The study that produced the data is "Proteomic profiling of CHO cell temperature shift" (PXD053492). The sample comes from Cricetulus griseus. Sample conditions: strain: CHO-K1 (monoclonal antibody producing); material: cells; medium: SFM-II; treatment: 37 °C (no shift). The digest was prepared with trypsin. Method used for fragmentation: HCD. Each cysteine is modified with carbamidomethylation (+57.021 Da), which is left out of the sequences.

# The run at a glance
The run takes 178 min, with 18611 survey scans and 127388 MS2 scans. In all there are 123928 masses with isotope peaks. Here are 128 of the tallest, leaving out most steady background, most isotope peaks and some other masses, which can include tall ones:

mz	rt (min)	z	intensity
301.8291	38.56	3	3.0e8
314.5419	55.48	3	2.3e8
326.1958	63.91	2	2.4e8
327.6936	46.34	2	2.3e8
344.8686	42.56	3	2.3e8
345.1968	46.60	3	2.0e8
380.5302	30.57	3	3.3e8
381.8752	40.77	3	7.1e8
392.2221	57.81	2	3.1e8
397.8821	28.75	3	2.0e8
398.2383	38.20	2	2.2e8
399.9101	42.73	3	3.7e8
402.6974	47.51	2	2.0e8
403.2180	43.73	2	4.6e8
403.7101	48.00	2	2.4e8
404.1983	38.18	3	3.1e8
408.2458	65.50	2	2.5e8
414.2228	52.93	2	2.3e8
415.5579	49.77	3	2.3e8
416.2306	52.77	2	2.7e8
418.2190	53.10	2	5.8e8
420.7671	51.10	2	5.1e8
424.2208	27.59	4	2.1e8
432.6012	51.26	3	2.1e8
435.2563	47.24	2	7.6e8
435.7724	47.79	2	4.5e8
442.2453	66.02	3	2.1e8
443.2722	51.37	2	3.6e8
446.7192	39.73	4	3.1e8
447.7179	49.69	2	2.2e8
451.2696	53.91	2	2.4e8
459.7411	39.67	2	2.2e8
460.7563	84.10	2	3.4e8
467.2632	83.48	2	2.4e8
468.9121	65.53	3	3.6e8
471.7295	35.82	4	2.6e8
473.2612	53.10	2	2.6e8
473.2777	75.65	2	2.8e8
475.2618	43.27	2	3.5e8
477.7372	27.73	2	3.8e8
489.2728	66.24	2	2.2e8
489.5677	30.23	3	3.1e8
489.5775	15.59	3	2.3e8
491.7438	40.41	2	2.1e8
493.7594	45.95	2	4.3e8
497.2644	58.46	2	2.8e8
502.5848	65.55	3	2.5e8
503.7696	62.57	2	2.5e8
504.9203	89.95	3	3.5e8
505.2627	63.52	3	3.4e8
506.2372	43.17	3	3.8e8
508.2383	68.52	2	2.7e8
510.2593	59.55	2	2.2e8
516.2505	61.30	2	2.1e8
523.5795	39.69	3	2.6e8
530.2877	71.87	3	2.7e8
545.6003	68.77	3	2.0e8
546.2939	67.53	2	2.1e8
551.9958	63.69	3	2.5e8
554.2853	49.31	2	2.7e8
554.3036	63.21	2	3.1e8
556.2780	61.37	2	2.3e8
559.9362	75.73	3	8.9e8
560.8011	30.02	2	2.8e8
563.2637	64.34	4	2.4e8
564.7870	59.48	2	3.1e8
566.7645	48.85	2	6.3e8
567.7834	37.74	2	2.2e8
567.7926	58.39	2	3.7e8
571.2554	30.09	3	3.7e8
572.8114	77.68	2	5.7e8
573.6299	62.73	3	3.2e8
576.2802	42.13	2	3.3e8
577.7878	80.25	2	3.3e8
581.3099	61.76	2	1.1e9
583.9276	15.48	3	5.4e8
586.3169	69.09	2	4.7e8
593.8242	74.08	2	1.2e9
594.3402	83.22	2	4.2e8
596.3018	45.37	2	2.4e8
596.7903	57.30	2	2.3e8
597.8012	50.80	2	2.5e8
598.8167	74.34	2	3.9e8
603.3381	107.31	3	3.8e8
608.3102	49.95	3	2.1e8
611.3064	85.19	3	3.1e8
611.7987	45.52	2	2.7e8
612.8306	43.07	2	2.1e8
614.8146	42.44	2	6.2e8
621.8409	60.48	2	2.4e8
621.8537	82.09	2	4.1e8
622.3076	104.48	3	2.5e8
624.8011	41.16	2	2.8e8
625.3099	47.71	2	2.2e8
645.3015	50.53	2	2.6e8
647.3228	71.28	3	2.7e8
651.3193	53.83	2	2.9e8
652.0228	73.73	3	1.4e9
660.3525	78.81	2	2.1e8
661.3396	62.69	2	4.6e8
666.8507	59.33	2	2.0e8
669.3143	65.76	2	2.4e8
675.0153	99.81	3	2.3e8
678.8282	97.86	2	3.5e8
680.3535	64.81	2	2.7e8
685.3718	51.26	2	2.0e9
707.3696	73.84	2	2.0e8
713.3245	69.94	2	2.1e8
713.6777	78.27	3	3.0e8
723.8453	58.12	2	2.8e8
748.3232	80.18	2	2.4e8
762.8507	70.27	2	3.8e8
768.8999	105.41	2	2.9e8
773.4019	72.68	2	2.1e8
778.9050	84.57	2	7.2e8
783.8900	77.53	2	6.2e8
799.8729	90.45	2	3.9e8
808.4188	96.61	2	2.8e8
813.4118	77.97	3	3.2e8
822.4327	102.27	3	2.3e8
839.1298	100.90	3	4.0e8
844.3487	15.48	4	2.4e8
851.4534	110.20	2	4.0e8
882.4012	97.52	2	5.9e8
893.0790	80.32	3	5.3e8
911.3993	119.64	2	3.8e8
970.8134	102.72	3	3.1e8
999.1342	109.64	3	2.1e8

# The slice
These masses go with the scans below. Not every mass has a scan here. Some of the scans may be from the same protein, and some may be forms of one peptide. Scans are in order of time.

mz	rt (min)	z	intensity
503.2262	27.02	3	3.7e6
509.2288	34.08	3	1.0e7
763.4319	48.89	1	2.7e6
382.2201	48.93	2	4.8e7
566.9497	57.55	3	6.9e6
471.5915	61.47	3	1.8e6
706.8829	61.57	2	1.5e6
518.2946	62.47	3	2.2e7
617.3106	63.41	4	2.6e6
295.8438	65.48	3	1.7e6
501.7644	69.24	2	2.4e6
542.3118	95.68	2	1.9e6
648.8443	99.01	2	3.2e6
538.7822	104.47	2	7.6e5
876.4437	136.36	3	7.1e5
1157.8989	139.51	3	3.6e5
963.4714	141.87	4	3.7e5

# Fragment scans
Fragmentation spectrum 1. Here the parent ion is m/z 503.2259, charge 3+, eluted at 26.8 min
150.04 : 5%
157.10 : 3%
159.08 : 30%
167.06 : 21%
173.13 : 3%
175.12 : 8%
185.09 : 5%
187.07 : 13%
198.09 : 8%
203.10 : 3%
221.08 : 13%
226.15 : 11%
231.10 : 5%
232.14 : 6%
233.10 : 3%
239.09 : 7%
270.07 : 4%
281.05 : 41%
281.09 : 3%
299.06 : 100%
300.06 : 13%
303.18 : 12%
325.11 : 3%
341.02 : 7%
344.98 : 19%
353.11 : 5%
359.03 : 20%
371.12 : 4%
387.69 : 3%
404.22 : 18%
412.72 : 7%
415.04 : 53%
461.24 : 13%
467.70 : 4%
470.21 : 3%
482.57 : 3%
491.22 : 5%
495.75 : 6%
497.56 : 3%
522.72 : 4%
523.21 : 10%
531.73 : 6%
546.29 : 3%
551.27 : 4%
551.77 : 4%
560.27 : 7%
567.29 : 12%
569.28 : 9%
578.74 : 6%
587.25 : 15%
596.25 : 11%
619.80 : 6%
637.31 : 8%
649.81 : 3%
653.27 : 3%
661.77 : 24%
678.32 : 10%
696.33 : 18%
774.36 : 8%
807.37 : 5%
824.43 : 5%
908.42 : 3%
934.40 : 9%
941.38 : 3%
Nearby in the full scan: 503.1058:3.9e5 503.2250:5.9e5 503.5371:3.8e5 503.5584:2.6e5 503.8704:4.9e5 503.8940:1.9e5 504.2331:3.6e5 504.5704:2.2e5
Candidate: N(-17.03)GDTESPKEYTAGR
Posterior probability: 0.70
Runners-up: other 0.30
Identified fragments: 696.33 y6 | 404.22 y4 | 461.24 y8²⁺ | 303.18 y3 | 567.29 y5 | 678.32 y6-H2O | 569.28 y10²⁺ | 175.12 y1 | 412.72 y7²⁺ | 560.27 y10-H2O²⁺ | 232.14 y2 | 495.75 y9-H2O²⁺ | 619.80 y11²⁺ | 824.43 y7 | 353.11 b4-H2O | 371.12 b4 | 270.07 b3 | 941.38 b9

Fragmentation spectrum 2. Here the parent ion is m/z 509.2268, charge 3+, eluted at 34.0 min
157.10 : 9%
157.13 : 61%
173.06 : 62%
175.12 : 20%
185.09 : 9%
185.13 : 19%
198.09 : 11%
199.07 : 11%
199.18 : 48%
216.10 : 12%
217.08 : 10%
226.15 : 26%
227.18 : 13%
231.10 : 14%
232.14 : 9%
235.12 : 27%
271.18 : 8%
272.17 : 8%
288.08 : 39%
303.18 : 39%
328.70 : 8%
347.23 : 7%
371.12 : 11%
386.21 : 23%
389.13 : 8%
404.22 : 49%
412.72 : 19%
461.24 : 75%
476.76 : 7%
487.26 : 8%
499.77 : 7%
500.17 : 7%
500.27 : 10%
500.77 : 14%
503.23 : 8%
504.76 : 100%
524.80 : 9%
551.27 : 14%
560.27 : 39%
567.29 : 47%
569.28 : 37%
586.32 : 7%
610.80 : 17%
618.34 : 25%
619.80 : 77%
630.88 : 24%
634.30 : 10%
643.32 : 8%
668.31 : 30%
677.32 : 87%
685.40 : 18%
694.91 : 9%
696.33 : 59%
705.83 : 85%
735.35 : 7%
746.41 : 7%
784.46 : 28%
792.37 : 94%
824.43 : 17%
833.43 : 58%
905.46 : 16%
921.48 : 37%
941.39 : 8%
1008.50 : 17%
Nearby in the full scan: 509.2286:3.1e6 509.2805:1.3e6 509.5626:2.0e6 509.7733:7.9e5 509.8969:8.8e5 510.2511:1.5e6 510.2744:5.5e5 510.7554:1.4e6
Candidate: N(+0.98)GDTESPKEYTAGR
Posterior probability: 0.99
Runners-up: none found
Identified fragments: 504.76 y9²⁺ | 677.32 y12²⁺ | 705.83 y13²⁺ | 619.80 y11²⁺ | 461.24 y8²⁺ | 173.06 b2 | 696.33 y6 | 404.22 y4 | 567.29 y5 | 303.18 y3 | 560.27 y10-H2O²⁺ | 288.08 b3 | 569.28 y10²⁺ | 921.48 y8 | 668.31 y12-H2O²⁺ | 226.15 internal PK | 175.12 y1 | 412.72 y7²⁺ | 610.80 y11-H2O²⁺ | 824.43 y7 | 1008.50 y9 | 231.10 internal TE | 371.12 b4-H2O | 199.07 internal DT-H2O | 217.08 internal DT | 232.14 y2 | 185.09 internal SP | 157.10 internal SP-CO | 503.23 p-H2O³⁺ | 941.39 b9-H2O | 389.13 b4

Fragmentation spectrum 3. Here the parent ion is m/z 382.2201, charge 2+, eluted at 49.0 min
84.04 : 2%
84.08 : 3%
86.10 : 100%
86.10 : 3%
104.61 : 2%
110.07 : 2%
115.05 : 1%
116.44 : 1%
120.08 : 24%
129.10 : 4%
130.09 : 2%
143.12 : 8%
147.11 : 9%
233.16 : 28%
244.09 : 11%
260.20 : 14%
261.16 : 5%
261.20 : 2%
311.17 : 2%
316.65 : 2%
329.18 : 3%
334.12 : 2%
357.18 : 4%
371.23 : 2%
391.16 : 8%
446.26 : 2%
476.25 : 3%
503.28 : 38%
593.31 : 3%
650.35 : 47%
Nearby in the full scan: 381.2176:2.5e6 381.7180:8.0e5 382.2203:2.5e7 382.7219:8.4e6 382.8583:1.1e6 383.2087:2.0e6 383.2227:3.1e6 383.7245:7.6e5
Candidate: IFGGEIK
Posterior probability: 0.85
Runners-up: other 0.15
Identified fragments: 86.10 immonium L/I | 650.35 y6 | 503.28 y5 | 233.16 a2 | 120.08 immonium F | 260.20 y2 | 244.09 internal GGE | 147.11 y1 | 391.16 internal FGGE | 261.16 b2 | 129.10 y1-H2O | 357.18 internal GGEI | 84.08 immonium K-NH3 | 446.26 y4 | 130.09 y1-NH3 | 84.04 immonium E-H2O | 371.23 y3-H2O | 115.05 internal GG

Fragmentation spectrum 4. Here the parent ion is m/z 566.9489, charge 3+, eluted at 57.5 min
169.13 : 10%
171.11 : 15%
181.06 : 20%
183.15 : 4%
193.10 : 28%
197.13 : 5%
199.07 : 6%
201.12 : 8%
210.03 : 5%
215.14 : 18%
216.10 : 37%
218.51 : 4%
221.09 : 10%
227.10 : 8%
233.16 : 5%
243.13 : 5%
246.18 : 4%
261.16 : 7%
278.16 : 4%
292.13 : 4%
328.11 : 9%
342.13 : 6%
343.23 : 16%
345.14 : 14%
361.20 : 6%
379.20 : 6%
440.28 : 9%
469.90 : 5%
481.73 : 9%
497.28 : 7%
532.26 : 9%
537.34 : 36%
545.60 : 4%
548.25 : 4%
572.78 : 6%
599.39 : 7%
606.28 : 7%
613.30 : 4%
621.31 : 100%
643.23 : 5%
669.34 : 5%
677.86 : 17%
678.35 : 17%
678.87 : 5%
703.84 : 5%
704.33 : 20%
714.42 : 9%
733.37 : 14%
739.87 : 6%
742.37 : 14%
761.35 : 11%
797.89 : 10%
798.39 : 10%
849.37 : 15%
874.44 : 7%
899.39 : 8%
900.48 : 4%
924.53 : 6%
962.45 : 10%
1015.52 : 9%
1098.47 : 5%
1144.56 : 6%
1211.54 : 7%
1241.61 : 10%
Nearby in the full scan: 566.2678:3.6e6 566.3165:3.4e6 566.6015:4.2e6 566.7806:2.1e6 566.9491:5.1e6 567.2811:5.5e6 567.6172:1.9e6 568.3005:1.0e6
Candidate: SQELPEDWDKQPVK
Posterior probability: 0.99
Runners-up: none found
Identified fragments: 621.31 y10²⁺ | 216.10 b2 | 215.14 internal EL-CO | 677.86 y11²⁺ | 343.23 y3 | 742.37 y12²⁺ | 345.14 b3 | 733.37 y12-H2O²⁺ | 798.39 y13-NH3²⁺ 13C | 1241.61 y10 | 169.13 internal PV-CO | 797.89 y13-NH3²⁺ | 328.11 b3-NH3 | 1015.52 y8 | 714.42 y6 | 227.10 internal PE | 599.39 y5 | 1144.56 y9 | 572.78 y9²⁺ | 342.13 internal PED | 199.07 b2-NH3 | 197.13 internal PV | 669.34 y11-NH3²⁺ | 243.13 internal EL | 246.18 y2 | 900.48 y7

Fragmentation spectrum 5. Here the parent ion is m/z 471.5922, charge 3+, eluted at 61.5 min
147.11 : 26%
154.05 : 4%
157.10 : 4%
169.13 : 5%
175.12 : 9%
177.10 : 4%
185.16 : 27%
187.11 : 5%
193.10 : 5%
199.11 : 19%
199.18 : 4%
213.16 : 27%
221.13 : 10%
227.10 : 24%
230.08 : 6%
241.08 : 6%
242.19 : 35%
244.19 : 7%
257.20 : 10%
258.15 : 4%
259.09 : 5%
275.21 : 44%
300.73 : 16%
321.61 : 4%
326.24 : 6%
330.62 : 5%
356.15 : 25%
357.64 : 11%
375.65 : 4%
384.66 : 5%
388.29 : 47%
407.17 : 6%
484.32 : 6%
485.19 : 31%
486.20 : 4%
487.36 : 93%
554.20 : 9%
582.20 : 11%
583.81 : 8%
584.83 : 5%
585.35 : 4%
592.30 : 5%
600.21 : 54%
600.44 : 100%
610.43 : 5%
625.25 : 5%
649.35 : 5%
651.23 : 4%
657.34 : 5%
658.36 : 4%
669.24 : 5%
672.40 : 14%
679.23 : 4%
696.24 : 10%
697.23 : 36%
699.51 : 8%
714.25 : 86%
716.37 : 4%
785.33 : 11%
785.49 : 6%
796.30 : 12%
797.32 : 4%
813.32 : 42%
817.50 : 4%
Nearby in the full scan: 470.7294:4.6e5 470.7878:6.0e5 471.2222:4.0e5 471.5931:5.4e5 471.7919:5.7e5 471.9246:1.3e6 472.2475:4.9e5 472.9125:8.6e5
Candidate: PEEEDNVLVLKK
Posterior probability: 0.99
Runners-up: none found
Identified fragments: 600.44 y5 | 487.36 y4 | 714.25 b6 | 600.21 b5 | 388.29 y3 | 275.21 y2 | 813.32 b7 | 697.23 b6-NH3 | 242.19 internal LK | 485.19 b4 | 185.16 internal VL-CO | 213.16 internal VL | 147.11 y1 | 356.15 b3 | 227.10 b2 | 199.11 a2 | 300.73 y5²⁺ | 796.30 b7-NH3 | 582.20 b5-H2O | 785.33 a7 | 696.24 b6-H2O | 257.20 y2-H2O | 699.51 y6 | 244.19 y4²⁺ | 230.08 internal DN | 241.08 internal EE-H2O | 326.24 internal LVL | 649.35 y11-H2O²⁺ | 259.09 internal EE | 584.83 y10-H2O²⁺ | 658.36 y11²⁺

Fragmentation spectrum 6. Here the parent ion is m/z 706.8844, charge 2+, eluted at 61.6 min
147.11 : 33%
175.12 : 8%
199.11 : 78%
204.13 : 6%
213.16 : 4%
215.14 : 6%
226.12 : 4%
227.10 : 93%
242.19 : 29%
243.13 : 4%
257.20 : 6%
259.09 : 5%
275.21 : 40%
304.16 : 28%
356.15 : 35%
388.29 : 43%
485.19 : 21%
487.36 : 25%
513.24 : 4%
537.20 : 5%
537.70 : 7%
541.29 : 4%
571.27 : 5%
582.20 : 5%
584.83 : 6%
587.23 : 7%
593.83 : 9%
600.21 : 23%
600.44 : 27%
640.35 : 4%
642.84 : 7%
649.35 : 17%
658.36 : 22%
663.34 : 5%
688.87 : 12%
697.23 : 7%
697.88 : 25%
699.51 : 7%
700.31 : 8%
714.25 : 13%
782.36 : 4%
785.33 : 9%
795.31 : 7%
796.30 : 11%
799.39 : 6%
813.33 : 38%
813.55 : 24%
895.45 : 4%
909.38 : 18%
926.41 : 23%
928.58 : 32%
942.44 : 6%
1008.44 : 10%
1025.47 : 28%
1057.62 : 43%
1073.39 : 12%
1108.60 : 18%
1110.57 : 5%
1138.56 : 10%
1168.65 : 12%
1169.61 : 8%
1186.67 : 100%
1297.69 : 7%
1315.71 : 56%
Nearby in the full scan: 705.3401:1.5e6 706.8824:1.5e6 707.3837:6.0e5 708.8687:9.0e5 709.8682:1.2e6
The same neutral mass as scan 5, in a different charge state and at about the same time. The peaks in common include that scan's b7, y1, y2, y3, y4, y5, y6 and y11²⁺.
Candidate: PEEEDNVLVLKK
Posterior probability: 0.99
Runners-up: none found
Identified fragments: 1186.67 y10 | 227.10 b2 | 199.11 a2 | 1315.71 y11 | 388.29 y3 | 1057.62 y9 | 275.21 y2 | 813.33 b7 | 356.15 b3 | 147.11 y1 | 928.58 y8 | 242.19 internal LK | 1025.47 b9 | 600.44 y5 | 487.36 y4 | 697.88 p-H2O²⁺ | 813.55 y7 | 600.21 b5 | 926.41 b8 | 658.36 y11²⁺ | 485.19 b4 | 909.38 b8-NH3 | 649.35 y11-H2O²⁺ | 714.25 b6 | 1168.65 y10-H2O | 796.30 b7-NH3 | 1008.44 b9-NH3 | 1138.56 b10 | 785.33 a7 | 593.83 y10²⁺ | 699.51 y6 | 697.23 b6-NH3 | 1297.69 y11-H2O | 795.31 b7-H2O | 257.20 y2-H2O | 584.83 y10-H2O²⁺ | 582.20 b5-H2O | 259.09 internal EE | 1110.57 a10 | 213.16 internal VL

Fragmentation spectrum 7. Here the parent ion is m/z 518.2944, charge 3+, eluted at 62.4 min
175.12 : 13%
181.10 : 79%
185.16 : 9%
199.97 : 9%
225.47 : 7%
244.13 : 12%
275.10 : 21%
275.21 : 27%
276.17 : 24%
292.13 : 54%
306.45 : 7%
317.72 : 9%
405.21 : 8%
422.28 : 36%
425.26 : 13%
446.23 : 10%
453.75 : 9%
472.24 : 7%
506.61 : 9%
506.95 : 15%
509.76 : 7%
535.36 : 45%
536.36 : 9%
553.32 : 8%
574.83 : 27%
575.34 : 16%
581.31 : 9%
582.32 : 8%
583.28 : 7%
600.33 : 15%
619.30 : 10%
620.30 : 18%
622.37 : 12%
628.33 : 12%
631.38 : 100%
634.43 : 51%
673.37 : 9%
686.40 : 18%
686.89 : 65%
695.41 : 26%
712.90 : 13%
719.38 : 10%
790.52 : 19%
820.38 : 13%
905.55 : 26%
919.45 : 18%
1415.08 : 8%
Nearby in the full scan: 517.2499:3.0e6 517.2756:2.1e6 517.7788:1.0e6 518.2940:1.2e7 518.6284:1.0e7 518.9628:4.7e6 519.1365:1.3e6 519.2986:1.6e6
Candidate: YQLDKDGVVLFKK
Posterior probability: 0.99
Runners-up: none found
Identified fragments: 631.38 y11²⁺ | 686.89 y12-NH3²⁺ | 292.13 b2 | 634.43 y5 | 535.36 y4 | 422.28 y3 | 275.21 y2 | 574.83 y10²⁺ | 905.55 y8 | 695.41 y12²⁺ | 276.17 internal FK | 275.10 b2-NH3 | 790.52 y7 | 919.45 b8 | 686.40 y12-H2O²⁺ | 820.38 b7 | 244.13 internal DK | 622.37 y11-H2O²⁺ | 317.72 y5²⁺ | 405.21 b3 | 472.24 internal LDKD | 509.76 b9²⁺

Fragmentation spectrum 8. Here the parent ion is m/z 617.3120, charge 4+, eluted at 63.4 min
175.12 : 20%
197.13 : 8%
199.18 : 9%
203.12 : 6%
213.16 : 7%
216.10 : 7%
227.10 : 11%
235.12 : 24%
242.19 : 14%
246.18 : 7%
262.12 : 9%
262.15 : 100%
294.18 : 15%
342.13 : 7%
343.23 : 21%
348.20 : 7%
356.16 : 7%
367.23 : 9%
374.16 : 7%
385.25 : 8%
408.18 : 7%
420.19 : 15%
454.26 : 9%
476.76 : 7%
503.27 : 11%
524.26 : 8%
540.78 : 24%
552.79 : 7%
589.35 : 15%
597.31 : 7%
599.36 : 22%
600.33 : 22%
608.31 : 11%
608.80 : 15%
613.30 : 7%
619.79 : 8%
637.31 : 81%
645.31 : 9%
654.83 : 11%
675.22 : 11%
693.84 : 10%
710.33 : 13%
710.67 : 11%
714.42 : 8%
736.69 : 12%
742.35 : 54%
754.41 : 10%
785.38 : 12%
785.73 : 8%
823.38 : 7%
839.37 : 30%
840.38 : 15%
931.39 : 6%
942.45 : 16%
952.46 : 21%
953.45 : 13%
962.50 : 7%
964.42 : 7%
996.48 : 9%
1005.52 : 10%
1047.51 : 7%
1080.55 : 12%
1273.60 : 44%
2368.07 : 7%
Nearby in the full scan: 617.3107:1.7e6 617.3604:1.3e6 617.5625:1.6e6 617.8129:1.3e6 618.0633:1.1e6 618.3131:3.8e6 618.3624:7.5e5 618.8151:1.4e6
Candidate: IKPHLM(+15.99)SQELPEDW(+31.99)DKQPVK
Posterior probability: 0.35
Runners-up: other 0.65
Identified fragments: 637.31 y10²⁺ | 742.35 y18³⁺ | 1273.60 y10 | 540.78 b9²⁺ | 343.23 y3 | 242.19 b2 | 710.33 internal PHLM(+15.99)SQ | 1080.55 b9 | 675.22 internal PEDW(+31.99)D | 693.84 y11²⁺ | 454.26 y4-NH3 | 714.42 y6 | 524.26 y8²⁺ | 197.13 b5³⁺ | 342.13 internal PED | 1047.51 y8 | 246.18 y2 | 348.20 internal PHL | 597.31 b10²⁺

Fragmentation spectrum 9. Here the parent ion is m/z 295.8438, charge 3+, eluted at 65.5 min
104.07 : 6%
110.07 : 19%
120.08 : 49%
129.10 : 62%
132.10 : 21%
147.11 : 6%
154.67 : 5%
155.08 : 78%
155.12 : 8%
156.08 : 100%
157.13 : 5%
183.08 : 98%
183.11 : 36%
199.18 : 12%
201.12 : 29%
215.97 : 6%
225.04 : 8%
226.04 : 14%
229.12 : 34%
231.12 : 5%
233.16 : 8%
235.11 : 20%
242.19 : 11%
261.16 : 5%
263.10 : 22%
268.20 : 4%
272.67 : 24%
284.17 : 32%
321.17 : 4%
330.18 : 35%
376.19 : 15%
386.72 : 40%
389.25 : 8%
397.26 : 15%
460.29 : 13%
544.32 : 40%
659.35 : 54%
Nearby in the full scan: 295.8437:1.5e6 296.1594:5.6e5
Candidate: LLDFIKH
Posterior probability: 0.99
Runners-up: none found
Identified fragments: 156.08 y1 | 659.35 y5 | 120.08 immonium F | 544.32 y4 | 386.72 y6²⁺ | 330.18 y5²⁺ | 229.12 internal LD | 284.17 y2 | 201.12 internal LD-CO | 272.67 y4²⁺ | 263.10 internal DF | 235.11 internal DF-CO | 110.07 immonium H | 397.26 y3 | 376.19 internal LDF | 199.18 a2 | 242.19 internal IK | 389.25 internal FIK | 233.16 internal FI-CO | 261.16 internal FI | 321.17 y5-H2O²⁺

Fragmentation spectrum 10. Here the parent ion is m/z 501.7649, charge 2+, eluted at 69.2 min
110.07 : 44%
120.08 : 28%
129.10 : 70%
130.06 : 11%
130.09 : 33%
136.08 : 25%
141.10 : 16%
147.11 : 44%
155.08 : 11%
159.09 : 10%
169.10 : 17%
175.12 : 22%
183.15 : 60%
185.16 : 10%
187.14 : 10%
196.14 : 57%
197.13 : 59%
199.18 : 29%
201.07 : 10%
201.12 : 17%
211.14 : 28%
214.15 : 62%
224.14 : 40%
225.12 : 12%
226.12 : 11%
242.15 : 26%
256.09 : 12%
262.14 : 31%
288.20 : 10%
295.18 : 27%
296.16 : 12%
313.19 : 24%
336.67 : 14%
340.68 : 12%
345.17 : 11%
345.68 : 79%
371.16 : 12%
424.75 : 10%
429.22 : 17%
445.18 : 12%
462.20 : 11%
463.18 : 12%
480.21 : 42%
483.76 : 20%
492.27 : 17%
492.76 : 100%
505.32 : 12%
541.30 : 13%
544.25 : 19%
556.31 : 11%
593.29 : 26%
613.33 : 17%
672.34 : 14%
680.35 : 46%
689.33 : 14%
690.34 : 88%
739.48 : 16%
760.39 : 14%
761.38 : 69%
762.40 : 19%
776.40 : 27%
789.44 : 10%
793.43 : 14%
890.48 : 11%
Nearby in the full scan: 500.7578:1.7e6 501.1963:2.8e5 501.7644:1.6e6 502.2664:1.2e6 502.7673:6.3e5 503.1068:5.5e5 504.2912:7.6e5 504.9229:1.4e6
Candidate: QLAPIW(+31.99)DK
Posterior probability: 0.90
Runners-up: none found
Identified fragments: 492.76 p-H2O²⁺ | 690.34 y5 | 345.68 y5²⁺ | 129.10 y1-H2O | 761.38 y6 | 214.15 a2 | 183.15 internal PI-CO | 147.11 y1 | 480.21 y3 | 224.14 b2-H2O | 130.09 y1-NH3 | 262.14 y2 | 211.14 internal PI | 295.18 b3-H2O | 593.29 y4 | 242.15 b2 | 313.19 b3 | 169.10 internal AP | 141.10 internal AP-CO | 336.67 y5-H2O²⁺ | 672.34 y5-H2O | 505.32 b5-H2O | 463.18 y3-NH3 | 296.16 b3-NH3 | 225.12 b2-NH3 | 462.20 y3-H2O | 159.09 immonium W

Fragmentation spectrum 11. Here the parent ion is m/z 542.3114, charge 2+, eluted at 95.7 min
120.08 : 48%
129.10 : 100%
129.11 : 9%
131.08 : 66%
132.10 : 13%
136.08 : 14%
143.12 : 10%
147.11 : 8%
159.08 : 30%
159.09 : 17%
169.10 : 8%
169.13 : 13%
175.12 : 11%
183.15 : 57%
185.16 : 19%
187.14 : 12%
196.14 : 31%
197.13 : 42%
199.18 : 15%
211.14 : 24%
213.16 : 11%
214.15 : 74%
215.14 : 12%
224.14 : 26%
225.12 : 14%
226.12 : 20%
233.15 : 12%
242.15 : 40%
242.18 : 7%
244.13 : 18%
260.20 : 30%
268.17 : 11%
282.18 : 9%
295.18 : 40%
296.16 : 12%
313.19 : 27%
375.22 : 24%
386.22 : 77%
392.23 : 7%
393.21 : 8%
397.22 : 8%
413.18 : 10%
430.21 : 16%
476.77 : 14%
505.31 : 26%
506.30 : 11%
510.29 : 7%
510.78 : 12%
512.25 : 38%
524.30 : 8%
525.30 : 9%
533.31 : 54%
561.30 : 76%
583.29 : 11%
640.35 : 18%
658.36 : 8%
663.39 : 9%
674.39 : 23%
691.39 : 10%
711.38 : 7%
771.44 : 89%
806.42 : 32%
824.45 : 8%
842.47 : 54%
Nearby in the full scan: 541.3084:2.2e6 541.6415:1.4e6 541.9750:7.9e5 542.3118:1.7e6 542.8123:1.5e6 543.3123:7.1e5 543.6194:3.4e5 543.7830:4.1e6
Relative to scan 10, the neutral mass is about 81.09 Da heavier. The peaks in common include that scan's b2 and b3. Moved by the same mass, divided by the ion's charge: that scan's y3 to 561.30 (y4 here), y4 to 674.39 (y5 here), y5 to 771.44 (y6 here), y5²⁺ to 386.22 (y6²⁺ here), y6 to 842.47 (y7 here).
Candidate: QLAPIWDKL
Posterior probability: 0.99
Runners-up: none found
Identified fragments: 771.44 y6 | 386.22 y6²⁺ | 561.30 y4 | 214.15 a2 | 183.15 internal PI-CO | 842.47 y7 | 533.31 p-H2O²⁺ | 295.18 b3-H2O | 242.15 b2 | 512.25 internal PIWD | 806.42 b7-H2O | 260.20 y2 | 313.19 b3 | 505.31 b5-H2O | 224.14 b2-H2O | 211.14 internal PI | 375.22 y3 | 674.39 y5 | 244.13 internal DK | 640.35 internal PIWDK | 159.09 immonium W | 430.21 internal WDK | 225.12 b2-NH3 | 476.77 b8²⁺ | 132.10 y1 | 296.16 b3-NH3 | 506.30 b5-NH3 | 691.39 b6-H2O | 397.22 internal PIW | 824.45 b7 | 393.21 b4-NH3 | 169.10 internal AP | 392.23 b4-H2O

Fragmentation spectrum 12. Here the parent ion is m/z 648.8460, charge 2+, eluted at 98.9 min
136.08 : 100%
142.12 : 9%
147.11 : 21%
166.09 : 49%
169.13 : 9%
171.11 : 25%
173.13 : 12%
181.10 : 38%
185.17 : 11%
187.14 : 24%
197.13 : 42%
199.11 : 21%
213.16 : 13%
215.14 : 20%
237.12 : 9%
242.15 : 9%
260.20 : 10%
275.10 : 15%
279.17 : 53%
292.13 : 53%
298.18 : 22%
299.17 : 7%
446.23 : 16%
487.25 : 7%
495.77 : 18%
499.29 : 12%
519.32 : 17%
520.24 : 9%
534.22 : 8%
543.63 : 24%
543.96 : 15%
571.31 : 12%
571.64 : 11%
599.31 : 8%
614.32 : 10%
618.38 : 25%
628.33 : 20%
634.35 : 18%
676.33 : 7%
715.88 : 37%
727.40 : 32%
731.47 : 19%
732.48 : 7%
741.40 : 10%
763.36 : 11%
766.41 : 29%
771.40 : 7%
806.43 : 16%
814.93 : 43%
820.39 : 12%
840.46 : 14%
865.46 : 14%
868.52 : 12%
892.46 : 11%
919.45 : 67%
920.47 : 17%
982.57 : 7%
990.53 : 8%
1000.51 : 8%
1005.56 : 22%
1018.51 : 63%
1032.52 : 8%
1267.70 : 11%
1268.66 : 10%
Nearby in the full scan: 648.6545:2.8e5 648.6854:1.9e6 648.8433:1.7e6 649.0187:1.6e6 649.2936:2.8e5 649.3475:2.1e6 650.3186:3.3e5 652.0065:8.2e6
Relative to scan 7, this peptide measures about 256.18 Da lighter. The peaks in common include that scan's b2, b7 and b8. Shifted by that mass: that scan's y3 to 166.09 (y1 here), y4 to 279.17 (y2 here).
Candidate: YQLDKDGVVLF
Posterior probability: 0.99
Runners-up: none found
Identified fragments: 136.08 immonium Y | 919.45 b8 | 1018.51 b9 | 292.13 b2 | 279.17 y2 | 166.09 y1 | 1005.56 y9 | 275.10 b2-NH3 | 820.39 b7 | 763.36 b6 | 892.46 y8 | 520.24 b4 | 1000.51 b9-H2O

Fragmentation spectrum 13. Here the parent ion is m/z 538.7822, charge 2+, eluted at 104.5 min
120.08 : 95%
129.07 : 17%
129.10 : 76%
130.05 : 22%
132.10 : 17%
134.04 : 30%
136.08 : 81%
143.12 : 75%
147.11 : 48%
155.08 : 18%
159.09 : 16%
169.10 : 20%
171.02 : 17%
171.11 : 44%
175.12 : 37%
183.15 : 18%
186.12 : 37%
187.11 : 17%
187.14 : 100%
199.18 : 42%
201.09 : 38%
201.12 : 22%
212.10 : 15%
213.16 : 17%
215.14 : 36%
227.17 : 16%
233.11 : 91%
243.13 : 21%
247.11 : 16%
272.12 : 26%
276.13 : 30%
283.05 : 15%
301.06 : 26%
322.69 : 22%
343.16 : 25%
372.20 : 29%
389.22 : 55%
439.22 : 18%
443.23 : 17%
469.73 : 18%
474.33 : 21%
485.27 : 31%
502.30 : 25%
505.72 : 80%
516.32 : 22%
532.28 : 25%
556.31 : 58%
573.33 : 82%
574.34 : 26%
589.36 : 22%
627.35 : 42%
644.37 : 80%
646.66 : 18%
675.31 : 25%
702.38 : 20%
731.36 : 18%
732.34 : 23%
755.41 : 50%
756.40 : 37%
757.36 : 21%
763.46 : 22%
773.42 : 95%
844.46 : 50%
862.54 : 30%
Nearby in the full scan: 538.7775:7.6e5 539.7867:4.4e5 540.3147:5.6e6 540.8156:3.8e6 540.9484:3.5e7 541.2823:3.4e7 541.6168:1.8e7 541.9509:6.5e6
Candidate: QFLLAAEAVD
Posterior probability: 0.99
Runners-up: none found
Identified fragments: 120.08 immonium F | 773.42 b7 | 233.11 y2 | 573.33 b5 | 644.37 b6 | 556.31 b5-NH3 | 389.22 b3 | 755.41 b7-H2O | 844.46 b8 | 627.35 b6-NH3 | 756.40 b7-NH3 | 485.27 b4-NH3 | 134.04 y1 | 276.13 b2 | 372.20 b3-NH3 | 272.12 internal AAE | 343.16 internal AAEA | 502.30 b4

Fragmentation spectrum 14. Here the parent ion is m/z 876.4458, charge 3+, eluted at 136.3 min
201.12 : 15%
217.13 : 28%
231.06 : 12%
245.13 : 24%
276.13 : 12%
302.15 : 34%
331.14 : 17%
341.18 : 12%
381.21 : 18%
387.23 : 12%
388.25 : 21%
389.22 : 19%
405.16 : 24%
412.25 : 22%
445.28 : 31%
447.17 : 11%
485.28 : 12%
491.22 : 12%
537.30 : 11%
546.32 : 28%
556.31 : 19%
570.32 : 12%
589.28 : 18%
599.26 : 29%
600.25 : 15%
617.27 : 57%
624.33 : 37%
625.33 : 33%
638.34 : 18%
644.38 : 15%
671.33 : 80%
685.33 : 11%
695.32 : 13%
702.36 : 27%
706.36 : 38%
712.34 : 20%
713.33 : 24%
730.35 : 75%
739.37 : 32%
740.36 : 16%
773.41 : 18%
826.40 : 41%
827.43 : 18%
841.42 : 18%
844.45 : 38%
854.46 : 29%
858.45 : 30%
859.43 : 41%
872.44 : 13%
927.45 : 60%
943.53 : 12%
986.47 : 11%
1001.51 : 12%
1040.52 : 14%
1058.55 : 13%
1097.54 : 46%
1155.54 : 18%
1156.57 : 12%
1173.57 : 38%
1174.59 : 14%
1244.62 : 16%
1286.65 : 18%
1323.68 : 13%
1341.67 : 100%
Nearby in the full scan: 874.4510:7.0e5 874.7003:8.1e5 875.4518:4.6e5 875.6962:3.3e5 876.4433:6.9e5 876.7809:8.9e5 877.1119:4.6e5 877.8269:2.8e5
Compared with scan 13, the neutral mass is about 1550.77 Da heavier. Shared peaks include that scan's b2, b3, b6, b7 and b8.
Candidate: QFLLAAEAVDDIPFGITSN(+0.98)SGVFSK
Posterior probability: 0.98
Runners-up: none found
Identified fragments: 1341.67 y13 | 671.33 y13²⁺ | 927.45 y9 | 1097.54 y11 | 826.40 y8 | 844.45 b8 | 1173.57 b11 | 624.33 y6 | 302.15 internal PFG | 739.37 y7 | 217.13 internal PF-CO | 245.13 internal PF | 556.31 b5-NH3 | 389.22 b3 | 1286.65 b12 | 773.41 b7 | 827.43 b8-NH3 | 381.21 y3 | 1244.62 y12 | 644.38 b6 | 1040.52 y10 | 1323.68 y13-H2O | 1058.55 b10 | 231.06 internal DD | 1156.57 b11-NH3 | 276.13 b2 | 943.53 b9 | 485.28 b4-NH3 | 537.30 y5

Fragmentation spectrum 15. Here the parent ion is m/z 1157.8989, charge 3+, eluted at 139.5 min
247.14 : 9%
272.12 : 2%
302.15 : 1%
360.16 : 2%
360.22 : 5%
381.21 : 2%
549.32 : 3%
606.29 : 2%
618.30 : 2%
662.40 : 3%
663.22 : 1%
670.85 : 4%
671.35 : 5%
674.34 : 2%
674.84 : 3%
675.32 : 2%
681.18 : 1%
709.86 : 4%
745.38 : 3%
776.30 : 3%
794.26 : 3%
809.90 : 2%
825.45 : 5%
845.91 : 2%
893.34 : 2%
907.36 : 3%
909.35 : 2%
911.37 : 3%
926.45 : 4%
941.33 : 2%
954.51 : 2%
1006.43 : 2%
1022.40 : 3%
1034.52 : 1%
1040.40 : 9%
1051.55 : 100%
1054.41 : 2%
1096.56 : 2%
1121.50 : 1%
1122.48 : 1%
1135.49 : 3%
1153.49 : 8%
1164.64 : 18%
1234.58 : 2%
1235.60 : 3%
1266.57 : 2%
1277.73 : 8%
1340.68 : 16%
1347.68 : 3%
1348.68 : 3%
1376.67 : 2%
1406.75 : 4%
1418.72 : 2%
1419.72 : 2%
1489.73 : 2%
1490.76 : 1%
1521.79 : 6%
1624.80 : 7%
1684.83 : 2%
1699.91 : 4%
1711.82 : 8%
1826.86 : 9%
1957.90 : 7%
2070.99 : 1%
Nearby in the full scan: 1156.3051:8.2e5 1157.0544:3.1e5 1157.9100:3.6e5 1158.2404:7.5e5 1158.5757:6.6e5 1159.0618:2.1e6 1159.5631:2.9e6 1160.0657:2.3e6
Candidate: DVESDTAKQFLLAAEAVDDIPFGITSNSGVFSK
Posterior probability: 0.90
Runners-up: none found
Identified fragments: 1340.68 y13 | 671.35 y13²⁺ 13C | 926.45 y9 | 670.85 y13²⁺ | 709.86 b13²⁺ | 745.38 b14²⁺ | 674.84 b12²⁺ 13C | 1348.68 b12 13C | 1347.68 b12 | 381.21 y3 | 1096.56 y11 | 674.34 b12²⁺ | 809.90 b15²⁺ | 1418.72 b13 | 1489.73 b14 | 1234.58 b11 | 1121.50 b10

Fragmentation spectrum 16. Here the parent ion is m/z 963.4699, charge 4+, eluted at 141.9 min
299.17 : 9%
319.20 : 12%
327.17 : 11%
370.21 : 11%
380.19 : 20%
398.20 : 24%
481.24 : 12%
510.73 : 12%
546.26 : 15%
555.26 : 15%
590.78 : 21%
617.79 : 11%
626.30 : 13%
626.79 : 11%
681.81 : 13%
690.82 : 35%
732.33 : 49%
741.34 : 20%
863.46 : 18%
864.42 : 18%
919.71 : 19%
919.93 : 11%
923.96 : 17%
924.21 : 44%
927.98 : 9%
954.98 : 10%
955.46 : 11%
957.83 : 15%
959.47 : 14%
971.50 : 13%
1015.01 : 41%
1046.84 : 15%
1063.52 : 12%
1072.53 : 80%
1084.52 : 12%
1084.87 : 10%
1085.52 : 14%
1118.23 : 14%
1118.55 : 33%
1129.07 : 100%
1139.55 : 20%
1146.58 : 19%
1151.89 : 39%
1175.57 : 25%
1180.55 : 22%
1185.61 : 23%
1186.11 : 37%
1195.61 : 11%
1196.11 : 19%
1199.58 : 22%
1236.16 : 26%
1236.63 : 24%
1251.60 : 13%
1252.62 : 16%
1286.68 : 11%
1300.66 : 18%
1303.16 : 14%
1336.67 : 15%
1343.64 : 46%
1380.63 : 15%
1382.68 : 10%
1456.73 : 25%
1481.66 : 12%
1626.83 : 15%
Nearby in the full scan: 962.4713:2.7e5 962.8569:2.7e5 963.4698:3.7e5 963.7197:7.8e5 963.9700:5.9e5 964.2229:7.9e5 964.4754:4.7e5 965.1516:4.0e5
Candidate: TGPAATTLSDTAAAETLIDSSEVAVIGFFKDVESDTAK with a sodium ion in place of a proton (+21.982 Da) (unlocalised)
Posterior probability: 0.90
Runners-up: none found
Identified fragments: 1129.07 y21²⁺ | 1072.53 y20²⁺ | 732.33 y7-NH3 | 1343.64 y12 | 924.21 y36⁴⁺ 13C | 1015.01 y19²⁺ | 1151.89 y33³⁺ | 1186.11 y22²⁺ 13C | 1118.55 y32³⁺ 13C | 1175.57 y34³⁺ | 1456.73 y13 | 398.20 b5 | 1185.61 y22²⁺ | 1180.55 b13 | 1139.55 y10 | 380.19 b5-H2O | 1300.66 y24²⁺ | 863.46 y16²⁺ | 923.96 y36⁴⁺ | 1380.63 b15 | 1626.83 y15 | 1046.84 y30³⁺ | 1118.23 y32³⁺ | 1251.60 b14 | 971.50 y18²⁺ | 1084.52 y31³⁺ | 319.20 y3 | 1063.52 y20-H2O²⁺ | 481.24 b6-H2O | 1481.66 b16 | 327.17 b4 | 370.21 a5 | 927.98 y17²⁺ | 299.17 a4

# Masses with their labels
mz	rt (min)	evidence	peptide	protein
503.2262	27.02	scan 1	N(-17.03)GDTESPKEYTAGR (uncertain)	a variant or close relative of P4HB, if the peptide is right
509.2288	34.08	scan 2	N(+0.98)GDTESPKEYTAGR	a variant or close relative of P4HB
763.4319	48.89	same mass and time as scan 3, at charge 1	IFGGEIK	P4HB
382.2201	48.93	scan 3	IFGGEIK	P4HB
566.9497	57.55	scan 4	SQELPEDWDKQPVK	P4HB
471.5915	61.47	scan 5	PEEEDNVLVLKK	P4HB
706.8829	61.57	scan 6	PEEEDNVLVLKK	P4HB
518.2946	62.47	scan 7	YQLDKDGVVLFKK	P4HB
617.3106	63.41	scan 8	IKPHLM(+15.99)SQELPEDW(+31.99)DKQPVK (only a guess)	P4HB, if the peptide is right
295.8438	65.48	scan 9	LLDFIKH	P4HB
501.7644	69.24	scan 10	QLAPIW(+31.99)DK	P4HB
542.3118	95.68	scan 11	QLAPIWDKL	P4HB
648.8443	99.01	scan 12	YQLDKDGVVLF	P4HB
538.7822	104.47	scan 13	QFLLAAEAVD	P4HB
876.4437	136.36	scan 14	QFLLAAEAVDDIPFGITSN(+0.98)SGVFSK	P4HB
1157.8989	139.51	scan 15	DVESDTAKQFLLAAEAVDDIPFGITSNSGVFSK	a variant or close relative of P4HB
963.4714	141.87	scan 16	TGPAATTLSDTAAAETLIDSSEVAVIGFFKDVESDTAK + a sodium ion in place of a proton (+21.982 Da) (site open)	a variant or close relative of P4HB

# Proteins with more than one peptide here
- Scans 2, 3, 4, 5, 6, 7, 9, 10, 11, 12, 13, 14, 15 and 16: 13 peptides of Protein disulfide-isomerase (P4HB, Q8R4U2) or of its close relatives. Scans 1 and 8 may belong here too.